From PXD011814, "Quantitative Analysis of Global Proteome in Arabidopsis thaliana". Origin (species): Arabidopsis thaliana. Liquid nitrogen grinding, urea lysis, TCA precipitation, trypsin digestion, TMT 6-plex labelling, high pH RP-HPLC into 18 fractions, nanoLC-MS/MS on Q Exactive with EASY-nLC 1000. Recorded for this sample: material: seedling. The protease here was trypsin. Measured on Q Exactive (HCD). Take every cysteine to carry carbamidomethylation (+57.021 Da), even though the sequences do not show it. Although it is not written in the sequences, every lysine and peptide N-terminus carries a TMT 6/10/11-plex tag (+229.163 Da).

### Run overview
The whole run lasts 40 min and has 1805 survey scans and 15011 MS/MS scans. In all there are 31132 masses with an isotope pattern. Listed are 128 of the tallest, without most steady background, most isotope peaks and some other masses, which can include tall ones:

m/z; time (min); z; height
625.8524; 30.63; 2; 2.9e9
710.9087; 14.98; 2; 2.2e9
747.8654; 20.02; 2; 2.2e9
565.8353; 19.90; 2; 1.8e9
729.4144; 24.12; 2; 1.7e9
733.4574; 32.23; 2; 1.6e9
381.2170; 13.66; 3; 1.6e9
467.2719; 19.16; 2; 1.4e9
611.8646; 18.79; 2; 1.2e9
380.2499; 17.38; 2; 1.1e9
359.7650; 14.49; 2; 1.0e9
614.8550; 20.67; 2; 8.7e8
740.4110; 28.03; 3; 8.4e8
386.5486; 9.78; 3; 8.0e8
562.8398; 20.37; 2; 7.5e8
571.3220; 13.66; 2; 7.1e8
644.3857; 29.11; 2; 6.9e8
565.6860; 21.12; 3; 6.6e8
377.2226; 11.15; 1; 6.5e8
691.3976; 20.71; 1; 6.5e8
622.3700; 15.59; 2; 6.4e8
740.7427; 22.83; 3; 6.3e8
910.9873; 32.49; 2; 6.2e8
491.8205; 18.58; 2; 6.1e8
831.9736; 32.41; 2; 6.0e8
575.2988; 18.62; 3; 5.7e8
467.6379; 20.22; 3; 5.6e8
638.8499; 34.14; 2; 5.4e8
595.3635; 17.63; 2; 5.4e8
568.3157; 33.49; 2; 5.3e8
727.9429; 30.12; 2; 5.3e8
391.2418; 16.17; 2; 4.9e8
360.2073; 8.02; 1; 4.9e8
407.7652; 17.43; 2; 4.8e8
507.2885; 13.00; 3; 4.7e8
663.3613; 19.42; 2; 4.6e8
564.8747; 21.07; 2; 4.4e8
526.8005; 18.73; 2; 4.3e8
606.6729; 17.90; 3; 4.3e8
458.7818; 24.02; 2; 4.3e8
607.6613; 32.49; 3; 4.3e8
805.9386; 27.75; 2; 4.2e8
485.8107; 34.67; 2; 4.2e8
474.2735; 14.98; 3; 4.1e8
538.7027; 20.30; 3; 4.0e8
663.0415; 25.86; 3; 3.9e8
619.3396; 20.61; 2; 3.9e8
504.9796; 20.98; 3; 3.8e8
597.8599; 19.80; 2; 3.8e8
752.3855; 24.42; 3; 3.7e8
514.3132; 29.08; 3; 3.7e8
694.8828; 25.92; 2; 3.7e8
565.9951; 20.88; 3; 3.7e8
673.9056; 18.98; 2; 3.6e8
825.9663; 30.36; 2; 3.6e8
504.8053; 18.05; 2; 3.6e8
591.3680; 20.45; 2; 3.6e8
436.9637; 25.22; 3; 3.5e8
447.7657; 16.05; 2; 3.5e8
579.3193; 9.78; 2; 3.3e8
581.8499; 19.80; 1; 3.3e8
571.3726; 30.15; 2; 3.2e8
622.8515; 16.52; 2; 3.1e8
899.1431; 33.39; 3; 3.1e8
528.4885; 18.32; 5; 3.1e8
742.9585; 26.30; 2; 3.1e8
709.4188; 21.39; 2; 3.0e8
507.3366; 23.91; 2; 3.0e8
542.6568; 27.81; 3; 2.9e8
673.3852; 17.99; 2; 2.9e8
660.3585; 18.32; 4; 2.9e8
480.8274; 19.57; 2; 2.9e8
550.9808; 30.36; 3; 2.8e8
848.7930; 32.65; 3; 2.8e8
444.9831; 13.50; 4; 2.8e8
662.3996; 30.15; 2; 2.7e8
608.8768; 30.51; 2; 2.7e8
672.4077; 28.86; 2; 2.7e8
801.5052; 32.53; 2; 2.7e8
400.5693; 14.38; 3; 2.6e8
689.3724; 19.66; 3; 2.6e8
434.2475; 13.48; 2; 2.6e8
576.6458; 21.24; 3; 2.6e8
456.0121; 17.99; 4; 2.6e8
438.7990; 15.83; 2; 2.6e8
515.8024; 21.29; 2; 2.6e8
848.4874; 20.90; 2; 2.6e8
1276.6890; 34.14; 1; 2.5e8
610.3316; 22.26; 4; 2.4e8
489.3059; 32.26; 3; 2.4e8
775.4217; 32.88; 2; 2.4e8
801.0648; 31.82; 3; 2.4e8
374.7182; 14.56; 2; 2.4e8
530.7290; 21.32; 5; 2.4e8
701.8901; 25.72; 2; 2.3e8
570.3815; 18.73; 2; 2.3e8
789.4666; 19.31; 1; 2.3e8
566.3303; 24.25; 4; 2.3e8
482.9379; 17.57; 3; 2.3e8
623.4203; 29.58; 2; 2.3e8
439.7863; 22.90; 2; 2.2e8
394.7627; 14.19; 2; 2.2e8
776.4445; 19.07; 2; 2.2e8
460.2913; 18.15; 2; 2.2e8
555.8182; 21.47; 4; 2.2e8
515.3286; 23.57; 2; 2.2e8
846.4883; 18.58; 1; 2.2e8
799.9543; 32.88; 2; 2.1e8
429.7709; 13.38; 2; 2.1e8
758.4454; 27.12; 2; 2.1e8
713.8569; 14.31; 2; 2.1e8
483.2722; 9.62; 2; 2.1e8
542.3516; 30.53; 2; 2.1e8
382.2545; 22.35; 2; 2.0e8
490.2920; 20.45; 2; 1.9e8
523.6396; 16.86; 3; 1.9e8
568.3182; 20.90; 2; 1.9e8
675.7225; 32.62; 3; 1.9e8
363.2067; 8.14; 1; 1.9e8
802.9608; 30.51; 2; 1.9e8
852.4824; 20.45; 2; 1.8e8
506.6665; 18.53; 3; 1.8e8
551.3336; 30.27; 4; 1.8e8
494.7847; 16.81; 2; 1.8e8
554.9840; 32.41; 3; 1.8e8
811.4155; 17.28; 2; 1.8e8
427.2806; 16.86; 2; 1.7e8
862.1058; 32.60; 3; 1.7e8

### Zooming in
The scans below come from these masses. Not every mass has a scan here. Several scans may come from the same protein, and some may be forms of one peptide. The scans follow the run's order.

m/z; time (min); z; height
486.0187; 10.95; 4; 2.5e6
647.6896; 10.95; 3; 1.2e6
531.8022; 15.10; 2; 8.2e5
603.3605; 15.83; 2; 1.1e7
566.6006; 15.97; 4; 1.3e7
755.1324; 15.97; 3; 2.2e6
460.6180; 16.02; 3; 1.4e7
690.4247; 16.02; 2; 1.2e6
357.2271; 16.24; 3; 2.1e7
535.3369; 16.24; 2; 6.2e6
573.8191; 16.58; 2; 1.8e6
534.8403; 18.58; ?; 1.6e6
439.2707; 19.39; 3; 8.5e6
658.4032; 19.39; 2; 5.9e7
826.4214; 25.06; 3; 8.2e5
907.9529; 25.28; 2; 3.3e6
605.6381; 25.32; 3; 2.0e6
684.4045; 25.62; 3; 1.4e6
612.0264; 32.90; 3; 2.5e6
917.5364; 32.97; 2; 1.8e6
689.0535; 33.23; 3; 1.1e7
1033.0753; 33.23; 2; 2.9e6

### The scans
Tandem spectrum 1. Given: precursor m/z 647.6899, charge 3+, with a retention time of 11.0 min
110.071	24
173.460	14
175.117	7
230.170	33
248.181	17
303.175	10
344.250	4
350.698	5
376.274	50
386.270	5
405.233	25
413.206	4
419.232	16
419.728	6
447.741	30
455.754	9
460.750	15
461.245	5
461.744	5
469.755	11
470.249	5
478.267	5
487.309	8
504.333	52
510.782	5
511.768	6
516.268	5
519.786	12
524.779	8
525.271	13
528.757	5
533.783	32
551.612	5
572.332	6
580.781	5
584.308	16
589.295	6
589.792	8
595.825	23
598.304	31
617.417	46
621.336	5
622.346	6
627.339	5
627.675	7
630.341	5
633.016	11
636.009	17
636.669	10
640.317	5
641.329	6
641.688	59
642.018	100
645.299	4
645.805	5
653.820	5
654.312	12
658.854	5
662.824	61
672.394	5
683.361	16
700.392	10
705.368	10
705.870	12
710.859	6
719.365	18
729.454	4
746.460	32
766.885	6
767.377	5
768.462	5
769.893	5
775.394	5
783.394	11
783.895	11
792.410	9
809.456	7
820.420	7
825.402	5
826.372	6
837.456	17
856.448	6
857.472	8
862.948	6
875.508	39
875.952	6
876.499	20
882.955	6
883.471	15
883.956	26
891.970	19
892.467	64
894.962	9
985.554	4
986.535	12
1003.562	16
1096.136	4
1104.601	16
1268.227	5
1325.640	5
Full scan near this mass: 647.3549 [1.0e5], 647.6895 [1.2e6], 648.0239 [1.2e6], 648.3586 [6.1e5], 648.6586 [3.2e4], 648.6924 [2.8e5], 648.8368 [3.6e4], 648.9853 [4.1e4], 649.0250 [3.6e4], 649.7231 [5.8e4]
Annotated peaks: y1 +K (376.27) | y2 +Q (504.33) | y3 +L (617.42) | y4 +E (746.46) | y5 +E (875.51) | y6 +Q (1003.56) | y7 +T (1104.60) | y8++ +H (621.34) | b1 +R (386.27) | b3 +EG (572.33) | b4 +Q (700.39) | b4++ (350.70) | b5 +H (837.46) | b5++ (419.23) | b6++ +T (469.76) | b7++ +Q (533.78) | b8++ +E (598.30) | b9++ +E (662.82) | b10++ +L (719.37) | b11++ +Q (783.39) | y2-NH3 (487.31) | y6-H2O (985.55) | y6-NH3 (986.54) | y10-NH3++ (705.37) | y11-NH3++ (769.89) | b4-NH3 (683.36) | b5-NH3 (820.42) | b6-H2O++ (460.75) | b6-NH3++ (461.25) | b7-H2O++ (524.78) | b7-NH3++ (525.27) | b8-H2O++ (589.30) | b8-NH3++ (589.79) | b9-H2O++ (653.82) | b9-NH3++ (654.31) | b10-NH3++ (710.86) | a4 (672.39) | a5 (809.46) | precursor-H2O+++ (641.69) | precursor-NH3+++ (642.02) | H immonium (110.07) | intact tag (230.17) | b6-NH3++ isotope (461.74) | y10-NH3++ isotope (705.87) | b11++ isotope (783.90)
Sequences that fit:
1. REGQHTQEELQK [99%]
From: Uncharacterized protein (Q8LD33)

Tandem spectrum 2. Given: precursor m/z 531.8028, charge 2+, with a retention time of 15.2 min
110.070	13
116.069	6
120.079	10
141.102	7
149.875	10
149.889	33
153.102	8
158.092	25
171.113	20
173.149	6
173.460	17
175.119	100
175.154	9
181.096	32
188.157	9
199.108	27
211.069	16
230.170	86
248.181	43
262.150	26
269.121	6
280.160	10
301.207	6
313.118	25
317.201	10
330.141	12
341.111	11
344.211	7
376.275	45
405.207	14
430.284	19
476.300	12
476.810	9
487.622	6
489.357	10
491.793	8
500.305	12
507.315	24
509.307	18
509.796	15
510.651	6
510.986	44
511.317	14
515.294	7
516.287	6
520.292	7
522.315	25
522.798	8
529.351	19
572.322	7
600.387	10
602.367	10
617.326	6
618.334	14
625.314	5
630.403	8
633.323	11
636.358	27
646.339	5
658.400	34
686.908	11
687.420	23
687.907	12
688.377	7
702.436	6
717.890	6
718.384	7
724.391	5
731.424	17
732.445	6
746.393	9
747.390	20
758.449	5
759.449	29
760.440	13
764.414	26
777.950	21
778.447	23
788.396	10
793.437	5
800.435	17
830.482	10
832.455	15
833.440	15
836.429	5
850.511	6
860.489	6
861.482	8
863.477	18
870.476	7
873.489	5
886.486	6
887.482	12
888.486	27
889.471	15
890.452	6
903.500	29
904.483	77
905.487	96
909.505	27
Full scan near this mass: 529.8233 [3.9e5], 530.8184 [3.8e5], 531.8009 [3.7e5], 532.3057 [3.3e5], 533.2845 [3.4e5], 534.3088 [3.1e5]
Annotated peaks: y1 +R (175.12) | y3 +TE (405.21) | y5 +VE (633.32) | y6 +L (746.39) | b1 +S (317.20) | b2 +L (430.28) | b3 +V (529.35) | b4 +E (658.40) | b5 +T (759.45) | b6 +E (888.49) | y1-NH3 (158.09) | b6-H2O (870.48) | a4 (630.40) | a6 (860.49) | precursor-H2O++ (522.80) | intact tag (230.17)
Sequences that fit:
1. SLVETER [55%]
From: Cell cycle control crn (Crooked neck) protein-like (Q8GTX9), if the peptide is right

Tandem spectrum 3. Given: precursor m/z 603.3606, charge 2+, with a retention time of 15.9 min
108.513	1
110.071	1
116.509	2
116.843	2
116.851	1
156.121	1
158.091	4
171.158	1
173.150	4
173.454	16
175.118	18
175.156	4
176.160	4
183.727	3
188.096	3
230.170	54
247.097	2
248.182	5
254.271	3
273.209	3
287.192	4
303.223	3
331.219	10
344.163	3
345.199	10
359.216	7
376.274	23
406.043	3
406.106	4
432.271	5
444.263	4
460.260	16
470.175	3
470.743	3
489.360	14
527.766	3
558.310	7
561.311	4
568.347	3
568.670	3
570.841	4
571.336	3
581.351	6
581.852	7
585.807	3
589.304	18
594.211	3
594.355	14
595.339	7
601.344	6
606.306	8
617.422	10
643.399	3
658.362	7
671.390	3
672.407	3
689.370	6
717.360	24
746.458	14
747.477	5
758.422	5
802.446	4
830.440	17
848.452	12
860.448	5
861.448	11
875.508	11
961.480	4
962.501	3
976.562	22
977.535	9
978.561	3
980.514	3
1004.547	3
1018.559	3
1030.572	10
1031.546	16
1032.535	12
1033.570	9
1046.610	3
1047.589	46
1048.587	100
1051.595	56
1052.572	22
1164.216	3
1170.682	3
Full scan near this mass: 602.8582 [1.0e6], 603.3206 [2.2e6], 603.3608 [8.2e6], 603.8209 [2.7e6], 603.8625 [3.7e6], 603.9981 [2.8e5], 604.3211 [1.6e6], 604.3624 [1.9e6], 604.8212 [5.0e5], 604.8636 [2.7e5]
Annotated peaks: no assignments
Sequences that fit: unknown

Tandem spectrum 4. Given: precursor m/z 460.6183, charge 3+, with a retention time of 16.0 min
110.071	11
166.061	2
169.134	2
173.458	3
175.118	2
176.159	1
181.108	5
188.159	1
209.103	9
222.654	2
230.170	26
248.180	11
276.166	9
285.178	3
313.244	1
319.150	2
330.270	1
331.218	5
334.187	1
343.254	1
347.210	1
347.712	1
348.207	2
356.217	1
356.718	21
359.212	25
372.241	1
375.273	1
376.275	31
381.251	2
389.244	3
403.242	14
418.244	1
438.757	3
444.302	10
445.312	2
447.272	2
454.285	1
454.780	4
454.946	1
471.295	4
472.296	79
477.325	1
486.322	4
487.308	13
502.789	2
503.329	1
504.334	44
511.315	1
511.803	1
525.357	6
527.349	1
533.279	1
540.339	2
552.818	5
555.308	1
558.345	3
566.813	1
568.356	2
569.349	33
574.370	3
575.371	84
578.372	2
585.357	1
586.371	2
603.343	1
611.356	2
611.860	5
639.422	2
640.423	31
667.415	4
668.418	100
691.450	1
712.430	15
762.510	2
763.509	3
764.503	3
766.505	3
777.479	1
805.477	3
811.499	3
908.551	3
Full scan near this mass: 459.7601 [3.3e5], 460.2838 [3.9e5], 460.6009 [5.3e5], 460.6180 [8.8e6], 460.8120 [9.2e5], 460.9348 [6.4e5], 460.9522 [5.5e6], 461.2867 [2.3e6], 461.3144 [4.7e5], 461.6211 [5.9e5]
Annotated peaks: y1 +K (376.28) | y2 +Q (504.33) | y3 +A (575.37) | y4 +H (712.43) | y4++ (356.72) | y5 +V (811.50) | y6 +P (908.55) | y6++ (454.78) | b1 +E (359.21) | b2 +I (472.30) | b3 +P (569.35) | b4 +V (668.42) | b5 +H (805.48) | b5++ (403.24) | b6++ +A (438.76) | b7++ +Q (502.79) | y2-H2O (486.32) | y2-NH3 (487.31) | y3-NH3 (558.35) | y4-NH3++ (348.21) | b2-H2O (454.29) | a1 (331.22) | a2 (444.30) | a4 (640.42) | a5 (777.48) | precursor-NH3+++ (454.95) | HA-CO internal (181.11) | HA internal (209.10) | PVH internal (334.19) | IPVH internal (447.27) | PVHAQ internal (533.28) | H immonium (110.07) | intact tag (230.17)
Sequences that fit:
1. EIPVHAQK [99%]
From: Secretory carrier-associated membrane protein 4 (SCAMP4, Q9C6X2)

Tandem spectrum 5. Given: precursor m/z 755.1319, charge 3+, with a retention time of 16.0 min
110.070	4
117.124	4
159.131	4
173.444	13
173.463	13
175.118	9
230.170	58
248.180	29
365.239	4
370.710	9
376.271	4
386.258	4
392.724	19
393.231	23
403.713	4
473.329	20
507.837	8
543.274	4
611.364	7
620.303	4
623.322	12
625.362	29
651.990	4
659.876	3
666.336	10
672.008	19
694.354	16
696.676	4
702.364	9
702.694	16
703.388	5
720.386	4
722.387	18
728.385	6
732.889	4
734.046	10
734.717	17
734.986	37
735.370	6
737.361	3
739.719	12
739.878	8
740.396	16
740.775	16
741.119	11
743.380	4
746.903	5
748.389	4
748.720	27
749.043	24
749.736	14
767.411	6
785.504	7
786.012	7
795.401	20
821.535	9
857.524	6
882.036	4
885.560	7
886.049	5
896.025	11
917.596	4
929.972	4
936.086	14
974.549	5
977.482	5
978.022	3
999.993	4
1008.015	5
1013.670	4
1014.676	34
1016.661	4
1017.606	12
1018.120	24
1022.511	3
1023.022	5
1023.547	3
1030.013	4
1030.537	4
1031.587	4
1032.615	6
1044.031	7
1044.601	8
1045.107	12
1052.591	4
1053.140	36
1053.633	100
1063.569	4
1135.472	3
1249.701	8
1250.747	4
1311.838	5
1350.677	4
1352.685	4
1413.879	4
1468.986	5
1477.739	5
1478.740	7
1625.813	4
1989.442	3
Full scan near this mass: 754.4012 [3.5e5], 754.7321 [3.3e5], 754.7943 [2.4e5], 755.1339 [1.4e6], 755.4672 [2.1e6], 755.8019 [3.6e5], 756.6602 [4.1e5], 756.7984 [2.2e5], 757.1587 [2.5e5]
Annotated peaks: y1 +K (376.27) | y2 +P (473.33) | y4 +SK (917.60) | y5 +P (1014.68) | y5++ (507.84) | y7 +PK (1468.99) | y7++ (734.99) | y8++ +T (785.50) | y10++ +EA (885.56) | y11++ +T (936.09) | b1 +Y (393.23) | b3 +TE (623.32) | b4 +A (694.35) | b5 +T (795.40) | b7 +PK (1249.70) | b7++ (625.36) | b10++ +PSK (896.03) | a1 (365.24) | a5 (767.41) | intact tag (230.17) | y8++ isotope (786.01)
Sequences that fit:
1. YTEATPKPSKPK [99%]
From: Transmembrane protein (AXX17_At3g50660, A0A178VDT3)

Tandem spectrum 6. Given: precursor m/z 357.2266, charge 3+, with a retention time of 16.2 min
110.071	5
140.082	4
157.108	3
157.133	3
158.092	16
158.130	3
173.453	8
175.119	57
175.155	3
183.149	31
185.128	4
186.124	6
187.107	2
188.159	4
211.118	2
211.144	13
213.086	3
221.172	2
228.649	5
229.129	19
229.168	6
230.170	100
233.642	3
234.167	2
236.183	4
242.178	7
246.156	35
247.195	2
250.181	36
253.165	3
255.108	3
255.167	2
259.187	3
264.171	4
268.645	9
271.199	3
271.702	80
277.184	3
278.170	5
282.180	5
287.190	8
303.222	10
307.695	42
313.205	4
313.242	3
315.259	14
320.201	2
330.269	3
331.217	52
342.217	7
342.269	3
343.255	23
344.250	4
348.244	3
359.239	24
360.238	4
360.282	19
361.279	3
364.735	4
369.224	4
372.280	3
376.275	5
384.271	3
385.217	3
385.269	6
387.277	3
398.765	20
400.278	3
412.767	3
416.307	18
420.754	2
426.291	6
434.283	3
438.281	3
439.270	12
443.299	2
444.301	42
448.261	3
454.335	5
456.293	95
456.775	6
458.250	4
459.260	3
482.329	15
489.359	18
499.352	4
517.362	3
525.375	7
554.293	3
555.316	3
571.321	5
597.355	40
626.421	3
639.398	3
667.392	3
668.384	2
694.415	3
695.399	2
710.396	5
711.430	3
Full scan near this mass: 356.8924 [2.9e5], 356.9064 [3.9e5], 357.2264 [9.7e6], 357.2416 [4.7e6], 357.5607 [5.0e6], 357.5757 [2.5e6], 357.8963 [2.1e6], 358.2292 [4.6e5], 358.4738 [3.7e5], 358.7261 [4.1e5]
Annotated peaks: y1 +R (175.12) | y2 +A (246.16) | y3 +I (359.24) | y4 +P (456.29) | y4++ (228.65) | y5 +D (571.32) | b1 +L (343.26) | b2 +R (499.35) | b2++ (250.18) | b3++ +D (307.70) | b4 +P (711.43) | b5++ +I (412.77) | y1-H2O (157.11) | y1-NH3 (158.09) | y2-NH3 (229.13) | y3-NH3 (342.22) | y4-H2O (438.28) | y4-NH3 (439.27) | y5-NH3 (554.29) | y6-NH3 (710.40) | b2-NH3 (482.33) | b3-NH3 (597.36) | b4-NH3 (694.42) | a1 (315.26) | IA-CO internal (157.13) | PI-CO internal (183.15) | IA internal (185.13) | PI internal (211.14) | DP internal (213.09) | PIA internal (282.18) | intact tag (230.17)
Sequences that fit:
1. LRDPIAR [90%]
2. IRDPLAR [10%]
I/L variants: identical fragment masses.
From: Plastidal glycolate/glycerate translocator 1, chloroplastic (PLGG1, Q9FVQ4)

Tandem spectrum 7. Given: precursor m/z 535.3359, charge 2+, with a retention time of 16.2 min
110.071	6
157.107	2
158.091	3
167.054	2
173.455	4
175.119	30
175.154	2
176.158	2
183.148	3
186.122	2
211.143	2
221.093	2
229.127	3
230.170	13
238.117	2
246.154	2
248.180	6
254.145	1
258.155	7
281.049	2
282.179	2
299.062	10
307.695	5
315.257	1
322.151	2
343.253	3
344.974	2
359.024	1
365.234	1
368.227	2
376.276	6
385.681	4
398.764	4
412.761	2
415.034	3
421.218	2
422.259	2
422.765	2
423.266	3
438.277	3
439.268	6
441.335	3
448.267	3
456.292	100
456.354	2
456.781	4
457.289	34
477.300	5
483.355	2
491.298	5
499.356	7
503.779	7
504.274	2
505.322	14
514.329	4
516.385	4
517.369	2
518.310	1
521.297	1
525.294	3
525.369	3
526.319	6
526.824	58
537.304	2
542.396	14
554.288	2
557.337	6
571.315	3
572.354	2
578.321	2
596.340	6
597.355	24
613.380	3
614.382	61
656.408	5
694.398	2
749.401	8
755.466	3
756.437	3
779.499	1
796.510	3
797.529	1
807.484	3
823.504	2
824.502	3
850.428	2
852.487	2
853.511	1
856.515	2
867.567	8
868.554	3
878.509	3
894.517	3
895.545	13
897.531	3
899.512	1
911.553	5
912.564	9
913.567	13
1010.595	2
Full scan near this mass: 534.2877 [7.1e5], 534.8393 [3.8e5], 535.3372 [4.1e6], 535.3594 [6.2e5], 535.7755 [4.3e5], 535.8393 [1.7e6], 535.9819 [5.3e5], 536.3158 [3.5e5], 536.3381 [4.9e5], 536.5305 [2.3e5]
The same neutral mass as scan 6, at another charge and at about the same time. The peaks in common include that scan's b1, b2, b5++, y1, y2, y4 and y5.
Annotated peaks: y1 +R (175.12) | y2 +A (246.15) | y4 +PI (456.29) | y5 +D (571.32) | b1 +L (343.25) | b2 +R (499.36) | b3 +D (614.38) | b5 +PI (824.50) | b5++ (412.76) | b6 +A (895.55) | y1-H2O (157.11) | y1-NH3 (158.09) | y2-NH3 (229.13) | y4-H2O (438.28) | y4-NH3 (439.27) | y5-NH3 (554.29) | b3-NH3 (597.36) | b4-NH3 (694.40) | b5-NH3 (807.48) | b6-NH3 (878.51) | a1 (315.26) | precursor-NH3++ (526.82) | PI-CO internal (183.15) | PI internal (211.14) | PIA internal (282.18) | intact tag (230.17)
Sequences that fit:
1. LRDPIAR [75%]
2. IRDPLAR [5%]
I/L variants: identical fragment masses.
From: Plastidal glycolate/glycerate translocator 1, chloroplastic (PLGG1, Q9FVQ4)

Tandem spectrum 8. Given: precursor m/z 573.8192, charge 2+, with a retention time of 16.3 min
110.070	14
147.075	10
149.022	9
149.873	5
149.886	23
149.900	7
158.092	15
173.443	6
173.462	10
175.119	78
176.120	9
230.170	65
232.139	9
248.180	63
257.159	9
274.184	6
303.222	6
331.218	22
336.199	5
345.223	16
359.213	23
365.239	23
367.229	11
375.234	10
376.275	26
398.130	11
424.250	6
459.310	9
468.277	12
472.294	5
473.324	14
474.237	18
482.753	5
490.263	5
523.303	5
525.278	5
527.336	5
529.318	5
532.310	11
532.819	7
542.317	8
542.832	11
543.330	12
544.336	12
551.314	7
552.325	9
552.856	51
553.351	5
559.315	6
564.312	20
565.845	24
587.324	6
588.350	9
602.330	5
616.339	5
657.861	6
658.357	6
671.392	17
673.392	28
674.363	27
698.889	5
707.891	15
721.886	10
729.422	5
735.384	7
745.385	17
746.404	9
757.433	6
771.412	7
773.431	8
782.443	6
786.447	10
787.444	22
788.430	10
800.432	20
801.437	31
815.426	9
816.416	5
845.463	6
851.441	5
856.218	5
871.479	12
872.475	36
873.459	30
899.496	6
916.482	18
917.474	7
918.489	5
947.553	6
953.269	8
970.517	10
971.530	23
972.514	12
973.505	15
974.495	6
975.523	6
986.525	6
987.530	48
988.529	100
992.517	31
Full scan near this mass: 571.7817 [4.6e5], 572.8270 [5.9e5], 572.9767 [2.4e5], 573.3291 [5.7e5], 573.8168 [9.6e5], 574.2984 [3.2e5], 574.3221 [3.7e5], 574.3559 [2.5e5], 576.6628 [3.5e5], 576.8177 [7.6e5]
Annotated peaks: y1 +R (175.12) | y2 +V (274.18) | y6 (673.39) | y7 +D (788.43) | b1 +E (359.21) | b2 +D (474.24) | b3 +L (587.32) | b4 +S (674.36) | b5 +A (745.39) | b6 +Q (873.46) | b7 +V (972.51) | y1-NH3 (158.09) | y2-NH3 (257.16) | y7-NH3 (771.41) | a1 (331.22) | intact tag (230.17) | y1 isotope (176.12)
Sequences that fit:
1. EDLSAQVR [70%]
From: hypothetical protein (AT9943_LOCUS22579, A0A7G2FHF4), if the peptide is right
Probable second peptide in the scan: ELAQEAVR (2+, m/z 572.83): y3 (345.22) | b2 (472.29) | b3 (543.33) | b4 (671.39) | y7 (786.45) | b5 (800.43)

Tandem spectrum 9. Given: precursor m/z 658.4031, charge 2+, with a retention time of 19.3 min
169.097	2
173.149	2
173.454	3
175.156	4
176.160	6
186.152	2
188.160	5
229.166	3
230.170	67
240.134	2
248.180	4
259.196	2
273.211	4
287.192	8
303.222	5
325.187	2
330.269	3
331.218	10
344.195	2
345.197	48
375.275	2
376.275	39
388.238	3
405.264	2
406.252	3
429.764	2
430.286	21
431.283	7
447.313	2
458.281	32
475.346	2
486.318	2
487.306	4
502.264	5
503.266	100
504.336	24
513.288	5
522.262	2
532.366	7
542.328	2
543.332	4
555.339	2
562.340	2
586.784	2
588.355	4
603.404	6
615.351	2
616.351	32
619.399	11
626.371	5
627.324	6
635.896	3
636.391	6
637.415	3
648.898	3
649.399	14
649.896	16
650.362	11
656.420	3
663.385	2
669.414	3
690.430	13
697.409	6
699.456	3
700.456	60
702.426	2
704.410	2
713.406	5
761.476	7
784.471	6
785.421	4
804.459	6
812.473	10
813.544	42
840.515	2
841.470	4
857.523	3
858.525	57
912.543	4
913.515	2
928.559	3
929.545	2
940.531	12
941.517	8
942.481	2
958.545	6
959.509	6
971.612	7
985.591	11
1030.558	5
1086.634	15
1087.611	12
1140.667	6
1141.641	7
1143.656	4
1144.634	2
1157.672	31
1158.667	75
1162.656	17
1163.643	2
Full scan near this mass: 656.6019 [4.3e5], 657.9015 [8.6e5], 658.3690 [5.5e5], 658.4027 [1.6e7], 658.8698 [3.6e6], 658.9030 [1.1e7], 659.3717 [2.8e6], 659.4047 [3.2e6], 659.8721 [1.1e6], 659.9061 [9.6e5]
Annotated peaks: y1 +K (376.28) | y2 +V (475.35) | y3 +G (532.37) | y4 +S (619.40) | y5 +A (690.43) | y6 +A (761.48) | y7 +P (858.53) | y7++ (429.76) | y8 +I (971.61) | b1 +D (345.20) | b2 +I (458.28) | b3 +P (555.34) | b4 +A (626.37) | b5 +A (697.41) | b7 +SG (841.47) | b8 +V (940.53) | y7-H2O (840.52) | a2 (430.29) | a5 (669.41) | precursor-H2O++ (649.40) | precursor-NH3++ (649.90) | PAA internal (240.13) | intact tag (230.17)
Sequences that fit:
1. DIPAASGVK [99%]
From: Plastidal glycolate/glycerate translocator 1, chloroplastic (PLGG1, Q9FVQ4)

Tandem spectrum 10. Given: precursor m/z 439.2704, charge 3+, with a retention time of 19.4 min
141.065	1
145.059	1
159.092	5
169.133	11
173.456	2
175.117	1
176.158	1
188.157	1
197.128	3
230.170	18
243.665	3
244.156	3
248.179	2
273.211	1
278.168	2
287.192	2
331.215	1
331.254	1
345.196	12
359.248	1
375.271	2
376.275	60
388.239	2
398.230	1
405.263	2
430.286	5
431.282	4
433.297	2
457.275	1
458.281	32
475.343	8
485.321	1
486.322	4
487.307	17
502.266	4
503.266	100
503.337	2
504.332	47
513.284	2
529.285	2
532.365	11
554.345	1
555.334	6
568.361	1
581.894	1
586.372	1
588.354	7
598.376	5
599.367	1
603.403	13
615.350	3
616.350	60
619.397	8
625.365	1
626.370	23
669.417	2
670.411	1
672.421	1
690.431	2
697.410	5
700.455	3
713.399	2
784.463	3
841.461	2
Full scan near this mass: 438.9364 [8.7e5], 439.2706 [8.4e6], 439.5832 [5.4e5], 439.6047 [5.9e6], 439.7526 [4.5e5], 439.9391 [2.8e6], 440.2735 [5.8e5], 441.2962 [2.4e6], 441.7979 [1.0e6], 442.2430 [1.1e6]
Same neutral mass as scan 9, at another charge and at about the same time. Recurring here: scan 9's b4, b5, b7, y1, y2, y3, y4 and y5.
Annotated peaks: y1 +K (376.28) | y2 +V (475.34) | y3 +G (532.37) | y4 +S (619.40) | y5 +A (690.43) | b1 +D (345.20) | b2 +I (458.28) | b3 +P (555.33) | b4 +A (626.37) | b5 +A (697.41) | b7 +SG (841.46) | y1-NH3 (359.25) | y5-H2O (672.42) | a2 (430.29) | a4 (598.38) | intact tag (230.17)
Sequences that fit:
1. DIPAASGVK [99%]
From: Plastidal glycolate/glycerate translocator 1, chloroplastic (PLGG1, Q9FVQ4)
Probable second peptide in the scan: TGDLPVQK (3+, m/z 439.27): b2 (388.24) | b3 (503.27) | y2 (504.33) | y3 (603.40) | b4 (616.35) | y4 (700.46) | b5 (713.40)

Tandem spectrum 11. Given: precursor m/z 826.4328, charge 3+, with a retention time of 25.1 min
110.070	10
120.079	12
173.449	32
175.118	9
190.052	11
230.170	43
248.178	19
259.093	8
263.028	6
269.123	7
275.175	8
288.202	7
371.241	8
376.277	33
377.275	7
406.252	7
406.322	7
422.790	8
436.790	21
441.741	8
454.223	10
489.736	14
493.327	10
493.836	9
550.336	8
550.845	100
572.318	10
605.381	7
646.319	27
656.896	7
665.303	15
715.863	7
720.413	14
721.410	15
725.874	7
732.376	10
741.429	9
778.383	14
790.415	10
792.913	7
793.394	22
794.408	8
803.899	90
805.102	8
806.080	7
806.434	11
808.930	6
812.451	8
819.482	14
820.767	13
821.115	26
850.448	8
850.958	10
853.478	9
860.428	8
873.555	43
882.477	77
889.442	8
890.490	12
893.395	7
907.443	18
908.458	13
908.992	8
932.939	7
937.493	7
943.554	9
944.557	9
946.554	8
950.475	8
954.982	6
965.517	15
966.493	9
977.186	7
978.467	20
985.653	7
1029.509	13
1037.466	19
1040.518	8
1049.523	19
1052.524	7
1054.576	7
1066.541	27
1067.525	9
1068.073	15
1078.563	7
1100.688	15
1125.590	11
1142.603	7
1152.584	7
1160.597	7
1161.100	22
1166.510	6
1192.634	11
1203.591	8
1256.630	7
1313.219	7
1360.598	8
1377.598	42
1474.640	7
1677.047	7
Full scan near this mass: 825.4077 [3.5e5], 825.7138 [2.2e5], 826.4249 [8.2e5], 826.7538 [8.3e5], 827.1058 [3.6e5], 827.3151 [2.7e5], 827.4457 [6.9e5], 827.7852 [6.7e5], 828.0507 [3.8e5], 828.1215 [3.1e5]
Annotated peaks: y1 +R (175.12) | y6 (665.30) | y7 +I (778.38) | y10 +GSD (1037.47) | y11 +E (1166.51) | y13 +PN (1377.60) | b3++ +KVW (436.79) | b4 +L (985.65) | b4++ (493.33) | b5 +D (1100.69) | b5++ (550.85) | b11++ (850.45) | y13-NH3 (1360.60) | y14-H2O (1474.64) | precursor-NH3+++ (820.77) | intact tag (230.17)
Sequences that fit:
1. KVWLDPNEGSDISMANSR [90%]
From: Large ribosomal subunit protein eL19y (RPL19C, P49693)

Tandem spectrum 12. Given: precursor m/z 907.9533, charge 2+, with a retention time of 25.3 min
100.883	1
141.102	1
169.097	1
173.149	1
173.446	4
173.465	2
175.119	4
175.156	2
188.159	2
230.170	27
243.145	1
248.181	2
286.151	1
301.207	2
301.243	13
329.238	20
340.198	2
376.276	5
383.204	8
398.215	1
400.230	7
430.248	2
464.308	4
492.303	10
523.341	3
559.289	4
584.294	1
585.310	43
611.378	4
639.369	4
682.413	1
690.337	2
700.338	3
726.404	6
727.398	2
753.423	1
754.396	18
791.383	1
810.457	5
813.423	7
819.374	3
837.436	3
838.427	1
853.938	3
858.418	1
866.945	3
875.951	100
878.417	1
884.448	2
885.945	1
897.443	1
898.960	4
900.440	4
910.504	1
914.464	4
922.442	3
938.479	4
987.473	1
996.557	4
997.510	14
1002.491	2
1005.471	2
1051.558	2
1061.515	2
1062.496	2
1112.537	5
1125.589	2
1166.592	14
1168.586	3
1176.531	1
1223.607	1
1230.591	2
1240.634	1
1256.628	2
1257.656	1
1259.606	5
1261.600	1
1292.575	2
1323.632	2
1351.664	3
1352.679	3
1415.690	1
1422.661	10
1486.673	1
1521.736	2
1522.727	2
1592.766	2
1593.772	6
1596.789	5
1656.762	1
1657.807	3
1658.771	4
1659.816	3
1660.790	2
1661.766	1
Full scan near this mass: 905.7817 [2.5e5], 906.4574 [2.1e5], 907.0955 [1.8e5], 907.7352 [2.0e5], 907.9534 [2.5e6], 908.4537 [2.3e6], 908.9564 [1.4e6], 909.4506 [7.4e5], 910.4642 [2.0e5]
Annotated peaks: y1 +R (175.12) | y4 +PAG (400.23) | y6 +GQ (585.31) | y7 +D (700.34) | y8 +I (813.42) | y9 +T (914.46) | y10 +M(+15.99) (1061.52) | y11 +D (1176.53) | y13 +YF (1486.67) | b1 +V (329.24) | b2 +Y (492.30) | b3 +F (639.37) | b4 +D (754.40) | b6 +M(+15.99)T (1002.49) | b8 +ID (1230.59) | y3-NH3 (286.15) | y4-NH3 (383.20) | y9-NH3 (897.44) | y10-CH4SO (997.51) | y11-CH4SO (1112.54) | y12-CH4SO (1259.61) | y13-CH4SO (1422.66) | b5-CH4SO (837.44) | b6-CH4SO (938.48) | b8-CH4SO (1166.59) | b9-CH4SO (1223.61) | a1 (301.24) | a2 (464.31) | a3 (611.38) | a4 (726.40) | precursor-CH4SO++ (875.95) | intact tag (230.17)
Sequences that fit:
1. VYFDM(+15.99)TIDGQPAGR [99%]
From: Peptidyl-prolyl cis-trans isomerase CYP18-3 (CYP18-3, P34790)

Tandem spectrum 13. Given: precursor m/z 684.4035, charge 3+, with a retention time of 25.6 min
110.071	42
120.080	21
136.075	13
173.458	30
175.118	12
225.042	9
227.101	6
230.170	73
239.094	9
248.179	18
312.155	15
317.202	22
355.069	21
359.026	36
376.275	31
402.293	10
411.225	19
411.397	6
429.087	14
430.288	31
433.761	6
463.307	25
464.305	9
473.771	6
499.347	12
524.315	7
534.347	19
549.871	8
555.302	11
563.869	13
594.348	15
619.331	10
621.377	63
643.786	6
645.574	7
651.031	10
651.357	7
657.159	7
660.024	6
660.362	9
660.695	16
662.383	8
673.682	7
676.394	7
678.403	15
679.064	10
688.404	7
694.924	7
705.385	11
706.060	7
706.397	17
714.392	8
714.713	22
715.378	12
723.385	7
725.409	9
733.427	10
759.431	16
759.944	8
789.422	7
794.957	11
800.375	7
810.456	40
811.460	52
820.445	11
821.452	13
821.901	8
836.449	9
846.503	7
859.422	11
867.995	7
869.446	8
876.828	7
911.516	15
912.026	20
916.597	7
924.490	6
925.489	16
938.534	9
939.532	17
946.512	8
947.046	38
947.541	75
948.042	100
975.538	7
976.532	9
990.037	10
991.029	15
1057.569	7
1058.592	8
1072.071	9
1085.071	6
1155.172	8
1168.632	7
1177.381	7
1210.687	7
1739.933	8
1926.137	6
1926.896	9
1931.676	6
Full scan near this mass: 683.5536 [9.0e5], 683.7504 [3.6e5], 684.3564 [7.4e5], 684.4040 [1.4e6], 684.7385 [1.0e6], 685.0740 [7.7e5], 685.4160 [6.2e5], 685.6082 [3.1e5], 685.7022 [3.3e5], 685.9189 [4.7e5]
Annotated peaks: y1 +K (376.28) | y2 +S (463.31) | y3 +A (534.35) | y5 +FE (810.46) | y6 +D (925.49) | y8++ +KE (706.40) | y10++ +PL (811.46) | y11++ +L (868.00) | b1 +S (317.20) | b2 +L (430.29) | b5++ +PLK (499.35) | b6++ +E (563.87) | b7++ +D (621.38) | b8++ +F (694.92) | b9++ +E (759.43) | b10++ +A (794.96) | a2 (402.29) | precursor-H2O+++ (678.40) | F immonium (120.08) | intact tag (230.17)
Sequences that fit:
1. SLPLKEDFEASK [99%]
From: THO complex subunit 2 (THO2, F4IAT2)

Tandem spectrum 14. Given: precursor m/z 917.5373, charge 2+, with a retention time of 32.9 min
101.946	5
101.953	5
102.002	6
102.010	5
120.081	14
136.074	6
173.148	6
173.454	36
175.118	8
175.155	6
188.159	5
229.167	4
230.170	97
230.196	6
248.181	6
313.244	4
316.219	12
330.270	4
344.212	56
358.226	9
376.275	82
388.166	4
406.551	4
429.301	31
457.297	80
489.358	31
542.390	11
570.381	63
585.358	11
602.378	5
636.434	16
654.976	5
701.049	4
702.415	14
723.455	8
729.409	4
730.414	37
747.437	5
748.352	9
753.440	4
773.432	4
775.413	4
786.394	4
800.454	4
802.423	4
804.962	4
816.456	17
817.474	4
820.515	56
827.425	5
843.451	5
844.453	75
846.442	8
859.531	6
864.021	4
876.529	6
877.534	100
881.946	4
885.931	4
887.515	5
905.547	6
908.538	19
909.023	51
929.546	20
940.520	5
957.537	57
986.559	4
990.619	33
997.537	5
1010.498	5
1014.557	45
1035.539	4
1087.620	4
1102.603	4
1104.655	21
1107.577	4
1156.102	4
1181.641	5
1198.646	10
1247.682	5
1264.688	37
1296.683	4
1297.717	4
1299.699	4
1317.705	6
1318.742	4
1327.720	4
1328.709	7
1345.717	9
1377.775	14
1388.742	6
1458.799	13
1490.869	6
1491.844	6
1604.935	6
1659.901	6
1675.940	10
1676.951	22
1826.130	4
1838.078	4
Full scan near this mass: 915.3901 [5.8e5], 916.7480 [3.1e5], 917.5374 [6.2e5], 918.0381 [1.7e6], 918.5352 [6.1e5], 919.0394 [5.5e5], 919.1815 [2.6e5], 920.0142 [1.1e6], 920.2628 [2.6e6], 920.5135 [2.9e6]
Annotated peaks: y1 +K (376.28) | y2 +I (489.36) | y3 +F (636.43) | y4 +S (723.46) | y5 +P (820.52) | y6 +G (877.53) | y7 +L (990.62) | y8 +N (1104.66) | y9 +C (1264.69) | y10 +L (1377.78) | y11 +L (1490.87) | b1 +N (344.21) | b2 +L (457.30) | b3 +L (570.38) | b4 +C (730.41) | b5 +N (844.45) | b6 +L (957.54) | b7 +G (1014.56) | b9 +PS (1198.65) | b10 +F (1345.72) | b11 +I (1458.80) | y6-H2O (859.53) | y8-NH3 (1087.62) | y9-NH3 (1247.68) | b5-NH3 (827.43) | b6-NH3 (940.52) | b7-NH3 (997.54) | b10-H2O (1327.72) | a1 (316.22) | a2 (429.30) | a3 (542.39) | a4 (702.42) | a5 (816.46) | a6 (929.55) | a7 (986.56) | precursor-H2O++ (908.54) | precursor-NH3++ (909.02) | LCN internal (388.17) | F immonium (120.08) | intact tag (230.17)
Sequences that fit:
1. NLLCNLGPSFIK [99%]
From: Protein ACTIVITY OF BC1 COMPLEX KINASE 1, chloroplastic (ABC1K1, Q8RWG1)

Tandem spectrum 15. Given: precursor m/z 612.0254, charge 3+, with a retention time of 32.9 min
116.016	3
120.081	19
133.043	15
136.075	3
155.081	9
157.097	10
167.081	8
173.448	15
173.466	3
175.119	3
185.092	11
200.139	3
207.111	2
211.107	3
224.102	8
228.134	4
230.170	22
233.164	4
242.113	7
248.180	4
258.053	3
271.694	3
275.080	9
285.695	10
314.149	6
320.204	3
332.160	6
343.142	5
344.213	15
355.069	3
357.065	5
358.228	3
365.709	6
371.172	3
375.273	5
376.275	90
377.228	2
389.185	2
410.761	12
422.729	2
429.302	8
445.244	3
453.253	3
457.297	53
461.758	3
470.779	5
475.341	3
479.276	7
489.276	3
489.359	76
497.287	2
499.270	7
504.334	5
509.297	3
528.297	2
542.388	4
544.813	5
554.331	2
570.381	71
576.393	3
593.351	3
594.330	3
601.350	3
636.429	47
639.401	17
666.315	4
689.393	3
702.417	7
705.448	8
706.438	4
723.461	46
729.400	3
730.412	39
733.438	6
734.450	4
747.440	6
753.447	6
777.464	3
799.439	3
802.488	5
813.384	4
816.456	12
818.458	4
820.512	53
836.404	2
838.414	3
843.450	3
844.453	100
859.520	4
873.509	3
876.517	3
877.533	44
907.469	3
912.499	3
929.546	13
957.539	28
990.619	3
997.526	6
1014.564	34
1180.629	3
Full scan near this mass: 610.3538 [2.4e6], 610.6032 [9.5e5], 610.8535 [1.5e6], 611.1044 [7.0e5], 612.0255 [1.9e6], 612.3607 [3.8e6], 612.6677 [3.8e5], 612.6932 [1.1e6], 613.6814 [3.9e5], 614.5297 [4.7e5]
Same neutral mass as scan 14, in a different charge state and at about the same time. Recurring here: scan 14's b7, y1, y2, y3, y4, y5, y6 and y7.
Annotated peaks: y1 +K (376.28) | y2 +I (489.36) | y3 +F (636.43) | y4 +S (723.46) | y5 +P (820.51) | y5++ (410.76) | y6 +G (877.53) | y7 +L (990.62) | y10++ +LCN (689.39) | b1 +N (344.21) | b2 +L (457.30) | b3 +L (570.38) | b4 +C (730.41) | b5 +N (844.45) | b6 +L (957.54) | b7 +G (1014.56) | y4-H2O (705.45) | y4-NH3 (706.44) | y6-H2O (859.52) | b7-NH3 (997.53) | b9-H2O (1180.63) | a2 (429.30) | a3 (542.39) | a4 (702.42) | a5 (816.46) | a6 (929.55) | GP internal (155.08) | PS-CO internal (157.10) | PS-H2O internal (167.08) | PS internal (185.09) | NL-CO internal (200.14) | GPS-H2O internal (224.10) | NL internal (228.13) | GPS internal (242.11) | CN internal (275.08) | PSF-H2O internal (314.15) | PSF internal (332.16) | GPSF internal (389.19) | PSFI internal (445.24) | F immonium (120.08) | C(cam) immonium (133.04) | intact tag (230.17)
Sequences that fit:
1. NLLCNLGPSFIK [99%]
From: Protein ACTIVITY OF BC1 COMPLEX KINASE 1, chloroplastic (ABC1K1, Q8RWG1)

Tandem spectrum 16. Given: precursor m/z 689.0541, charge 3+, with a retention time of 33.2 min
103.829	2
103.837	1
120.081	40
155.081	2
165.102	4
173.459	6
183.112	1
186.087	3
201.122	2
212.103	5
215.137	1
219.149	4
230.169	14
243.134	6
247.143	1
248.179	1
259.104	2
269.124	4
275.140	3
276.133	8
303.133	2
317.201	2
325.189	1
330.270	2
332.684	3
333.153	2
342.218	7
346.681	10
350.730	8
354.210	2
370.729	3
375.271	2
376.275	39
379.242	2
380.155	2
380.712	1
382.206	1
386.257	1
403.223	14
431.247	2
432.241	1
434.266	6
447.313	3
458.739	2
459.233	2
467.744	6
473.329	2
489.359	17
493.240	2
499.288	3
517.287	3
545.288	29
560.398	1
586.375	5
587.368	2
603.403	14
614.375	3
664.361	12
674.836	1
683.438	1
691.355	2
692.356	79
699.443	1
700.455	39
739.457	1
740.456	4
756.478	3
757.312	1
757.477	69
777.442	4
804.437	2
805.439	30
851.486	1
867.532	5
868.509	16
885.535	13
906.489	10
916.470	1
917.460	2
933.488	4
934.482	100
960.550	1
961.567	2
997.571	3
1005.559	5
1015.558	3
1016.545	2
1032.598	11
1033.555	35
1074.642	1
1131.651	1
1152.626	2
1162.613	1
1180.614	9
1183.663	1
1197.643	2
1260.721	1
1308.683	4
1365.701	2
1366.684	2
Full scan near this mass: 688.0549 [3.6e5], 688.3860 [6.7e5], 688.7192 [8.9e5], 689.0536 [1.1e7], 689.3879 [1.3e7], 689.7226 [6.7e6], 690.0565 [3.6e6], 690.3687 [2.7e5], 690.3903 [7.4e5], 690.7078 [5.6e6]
Annotated peaks: y1 +K (376.28) | y2 +L (489.36) | y3 +N (603.40) | y4 +P (700.46) | y4++ (350.73) | y5 +G (757.48) | y5++ (379.24) | y6 +Q (885.54) | y7 +F (1032.60) | y9 +EV (1260.72) | b1 +S (317.20) | b3 +GG (431.25) | b4 +N (545.29) | b5 +F (692.36) | b6 +L (805.44) | b7 +E (934.48) | b8 +V (1033.56) | b9 +F (1180.61) | b10 +Q (1308.68) | b11 +G (1365.70) | y3-NH3 (586.38) | y4-NH3++ (342.22) | y5-NH3 (740.46) | y5-NH3++ (370.73) | y6-NH3 (868.51) | b7-H2O (916.47) | b7-NH3 (917.46) | b9-H2O (1162.61) | a5 (664.36) | a6 (777.44) | a7 (906.49) | a8 (1005.56) | a9 (1152.63) | GP internal (155.08) | QG internal (186.09) | PN internal (212.10) | LE-CO internal (215.14) | VF-CO internal (219.15) | LE internal (243.13) | VF internal (247.14) | GPN internal (269.12) | FQ internal (276.13) | PNL internal (325.19) | FQG internal (333.15) | GPNL internal (382.21) | F immonium (120.08) | intact tag (230.17)
Sequences that fit:
1. SGGNFLEVFQGPNLK [99%]
From: D-xylose-proton symporter-like 3, chloroplastic (At5g59250, Q0WWW9)

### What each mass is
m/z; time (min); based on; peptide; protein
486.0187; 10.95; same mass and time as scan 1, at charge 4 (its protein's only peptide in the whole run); REGQHTQEELQK; Uncharacterized protein (Q8LD33) (rests on one peptide)
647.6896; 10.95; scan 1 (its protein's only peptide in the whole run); REGQHTQEELQK; Uncharacterized protein (Q8LD33) (rests on one peptide)
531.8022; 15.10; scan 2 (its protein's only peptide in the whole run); SLVETER (uncertain); Cell cycle control crn (Crooked neck) protein-like (Q8GTX9), if the peptide is right (rests on one peptide)
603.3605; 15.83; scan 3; no label; -
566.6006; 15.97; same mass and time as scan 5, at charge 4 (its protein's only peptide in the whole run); YTEATPKPSKPK; Transmembrane protein (A0A178VDT3) (rests on one peptide)
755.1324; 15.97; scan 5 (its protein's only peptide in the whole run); YTEATPKPSKPK; Transmembrane protein (A0A178VDT3) (rests on one peptide)
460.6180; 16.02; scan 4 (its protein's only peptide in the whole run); EIPVHAQK; SCAMP4 (rests on one peptide)
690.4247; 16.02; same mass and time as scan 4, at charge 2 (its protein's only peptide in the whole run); EIPVHAQK; SCAMP4 (rests on one peptide)
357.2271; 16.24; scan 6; LRDPIAR; PLGG1
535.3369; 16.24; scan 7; LRDPIAR (I or L uncertain); PLGG1
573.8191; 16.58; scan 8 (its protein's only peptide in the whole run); EDLSAQVR (uncertain); hypothetical protein (A0A7G2FHF4), if the peptide is right (rests on one peptide)
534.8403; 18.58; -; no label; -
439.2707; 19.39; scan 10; DIPAASGVK; PLGG1
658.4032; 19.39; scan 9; DIPAASGVK; PLGG1
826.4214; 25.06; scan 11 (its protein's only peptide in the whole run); KVWLDPNEGSDISMANSR; RPL19C (rests on one peptide)
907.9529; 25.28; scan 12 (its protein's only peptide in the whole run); VYFDM(+15.99)TIDGQPAGR; CYP18-3 (rests on one peptide)
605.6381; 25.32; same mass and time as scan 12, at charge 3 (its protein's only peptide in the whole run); VYFDM(+15.99)TIDGQPAGR; CYP18-3 (rests on one peptide)
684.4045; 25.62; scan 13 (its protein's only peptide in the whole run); SLPLKEDFEASK; THO2 (rests on one peptide)
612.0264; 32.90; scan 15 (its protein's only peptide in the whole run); NLLCNLGPSFIK; ABC1K1 (rests on one peptide)
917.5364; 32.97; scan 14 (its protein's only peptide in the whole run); NLLCNLGPSFIK; ABC1K1 (rests on one peptide)
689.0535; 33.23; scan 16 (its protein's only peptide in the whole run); SGGNFLEVFQGPNLK; At5g59250 (rests on one peptide)
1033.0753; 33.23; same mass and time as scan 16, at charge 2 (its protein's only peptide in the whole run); SGGNFLEVFQGPNLK; At5g59250 (rests on one peptide)

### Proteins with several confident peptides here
- Scans 6, 7, 9 and 10: 2 peptides of Plastidal glycolate/glycerate translocator 1, chloroplastic (PLGG1, Q9FVQ4). These scans cover residues 184-192 and 450-456 of its 512 residues.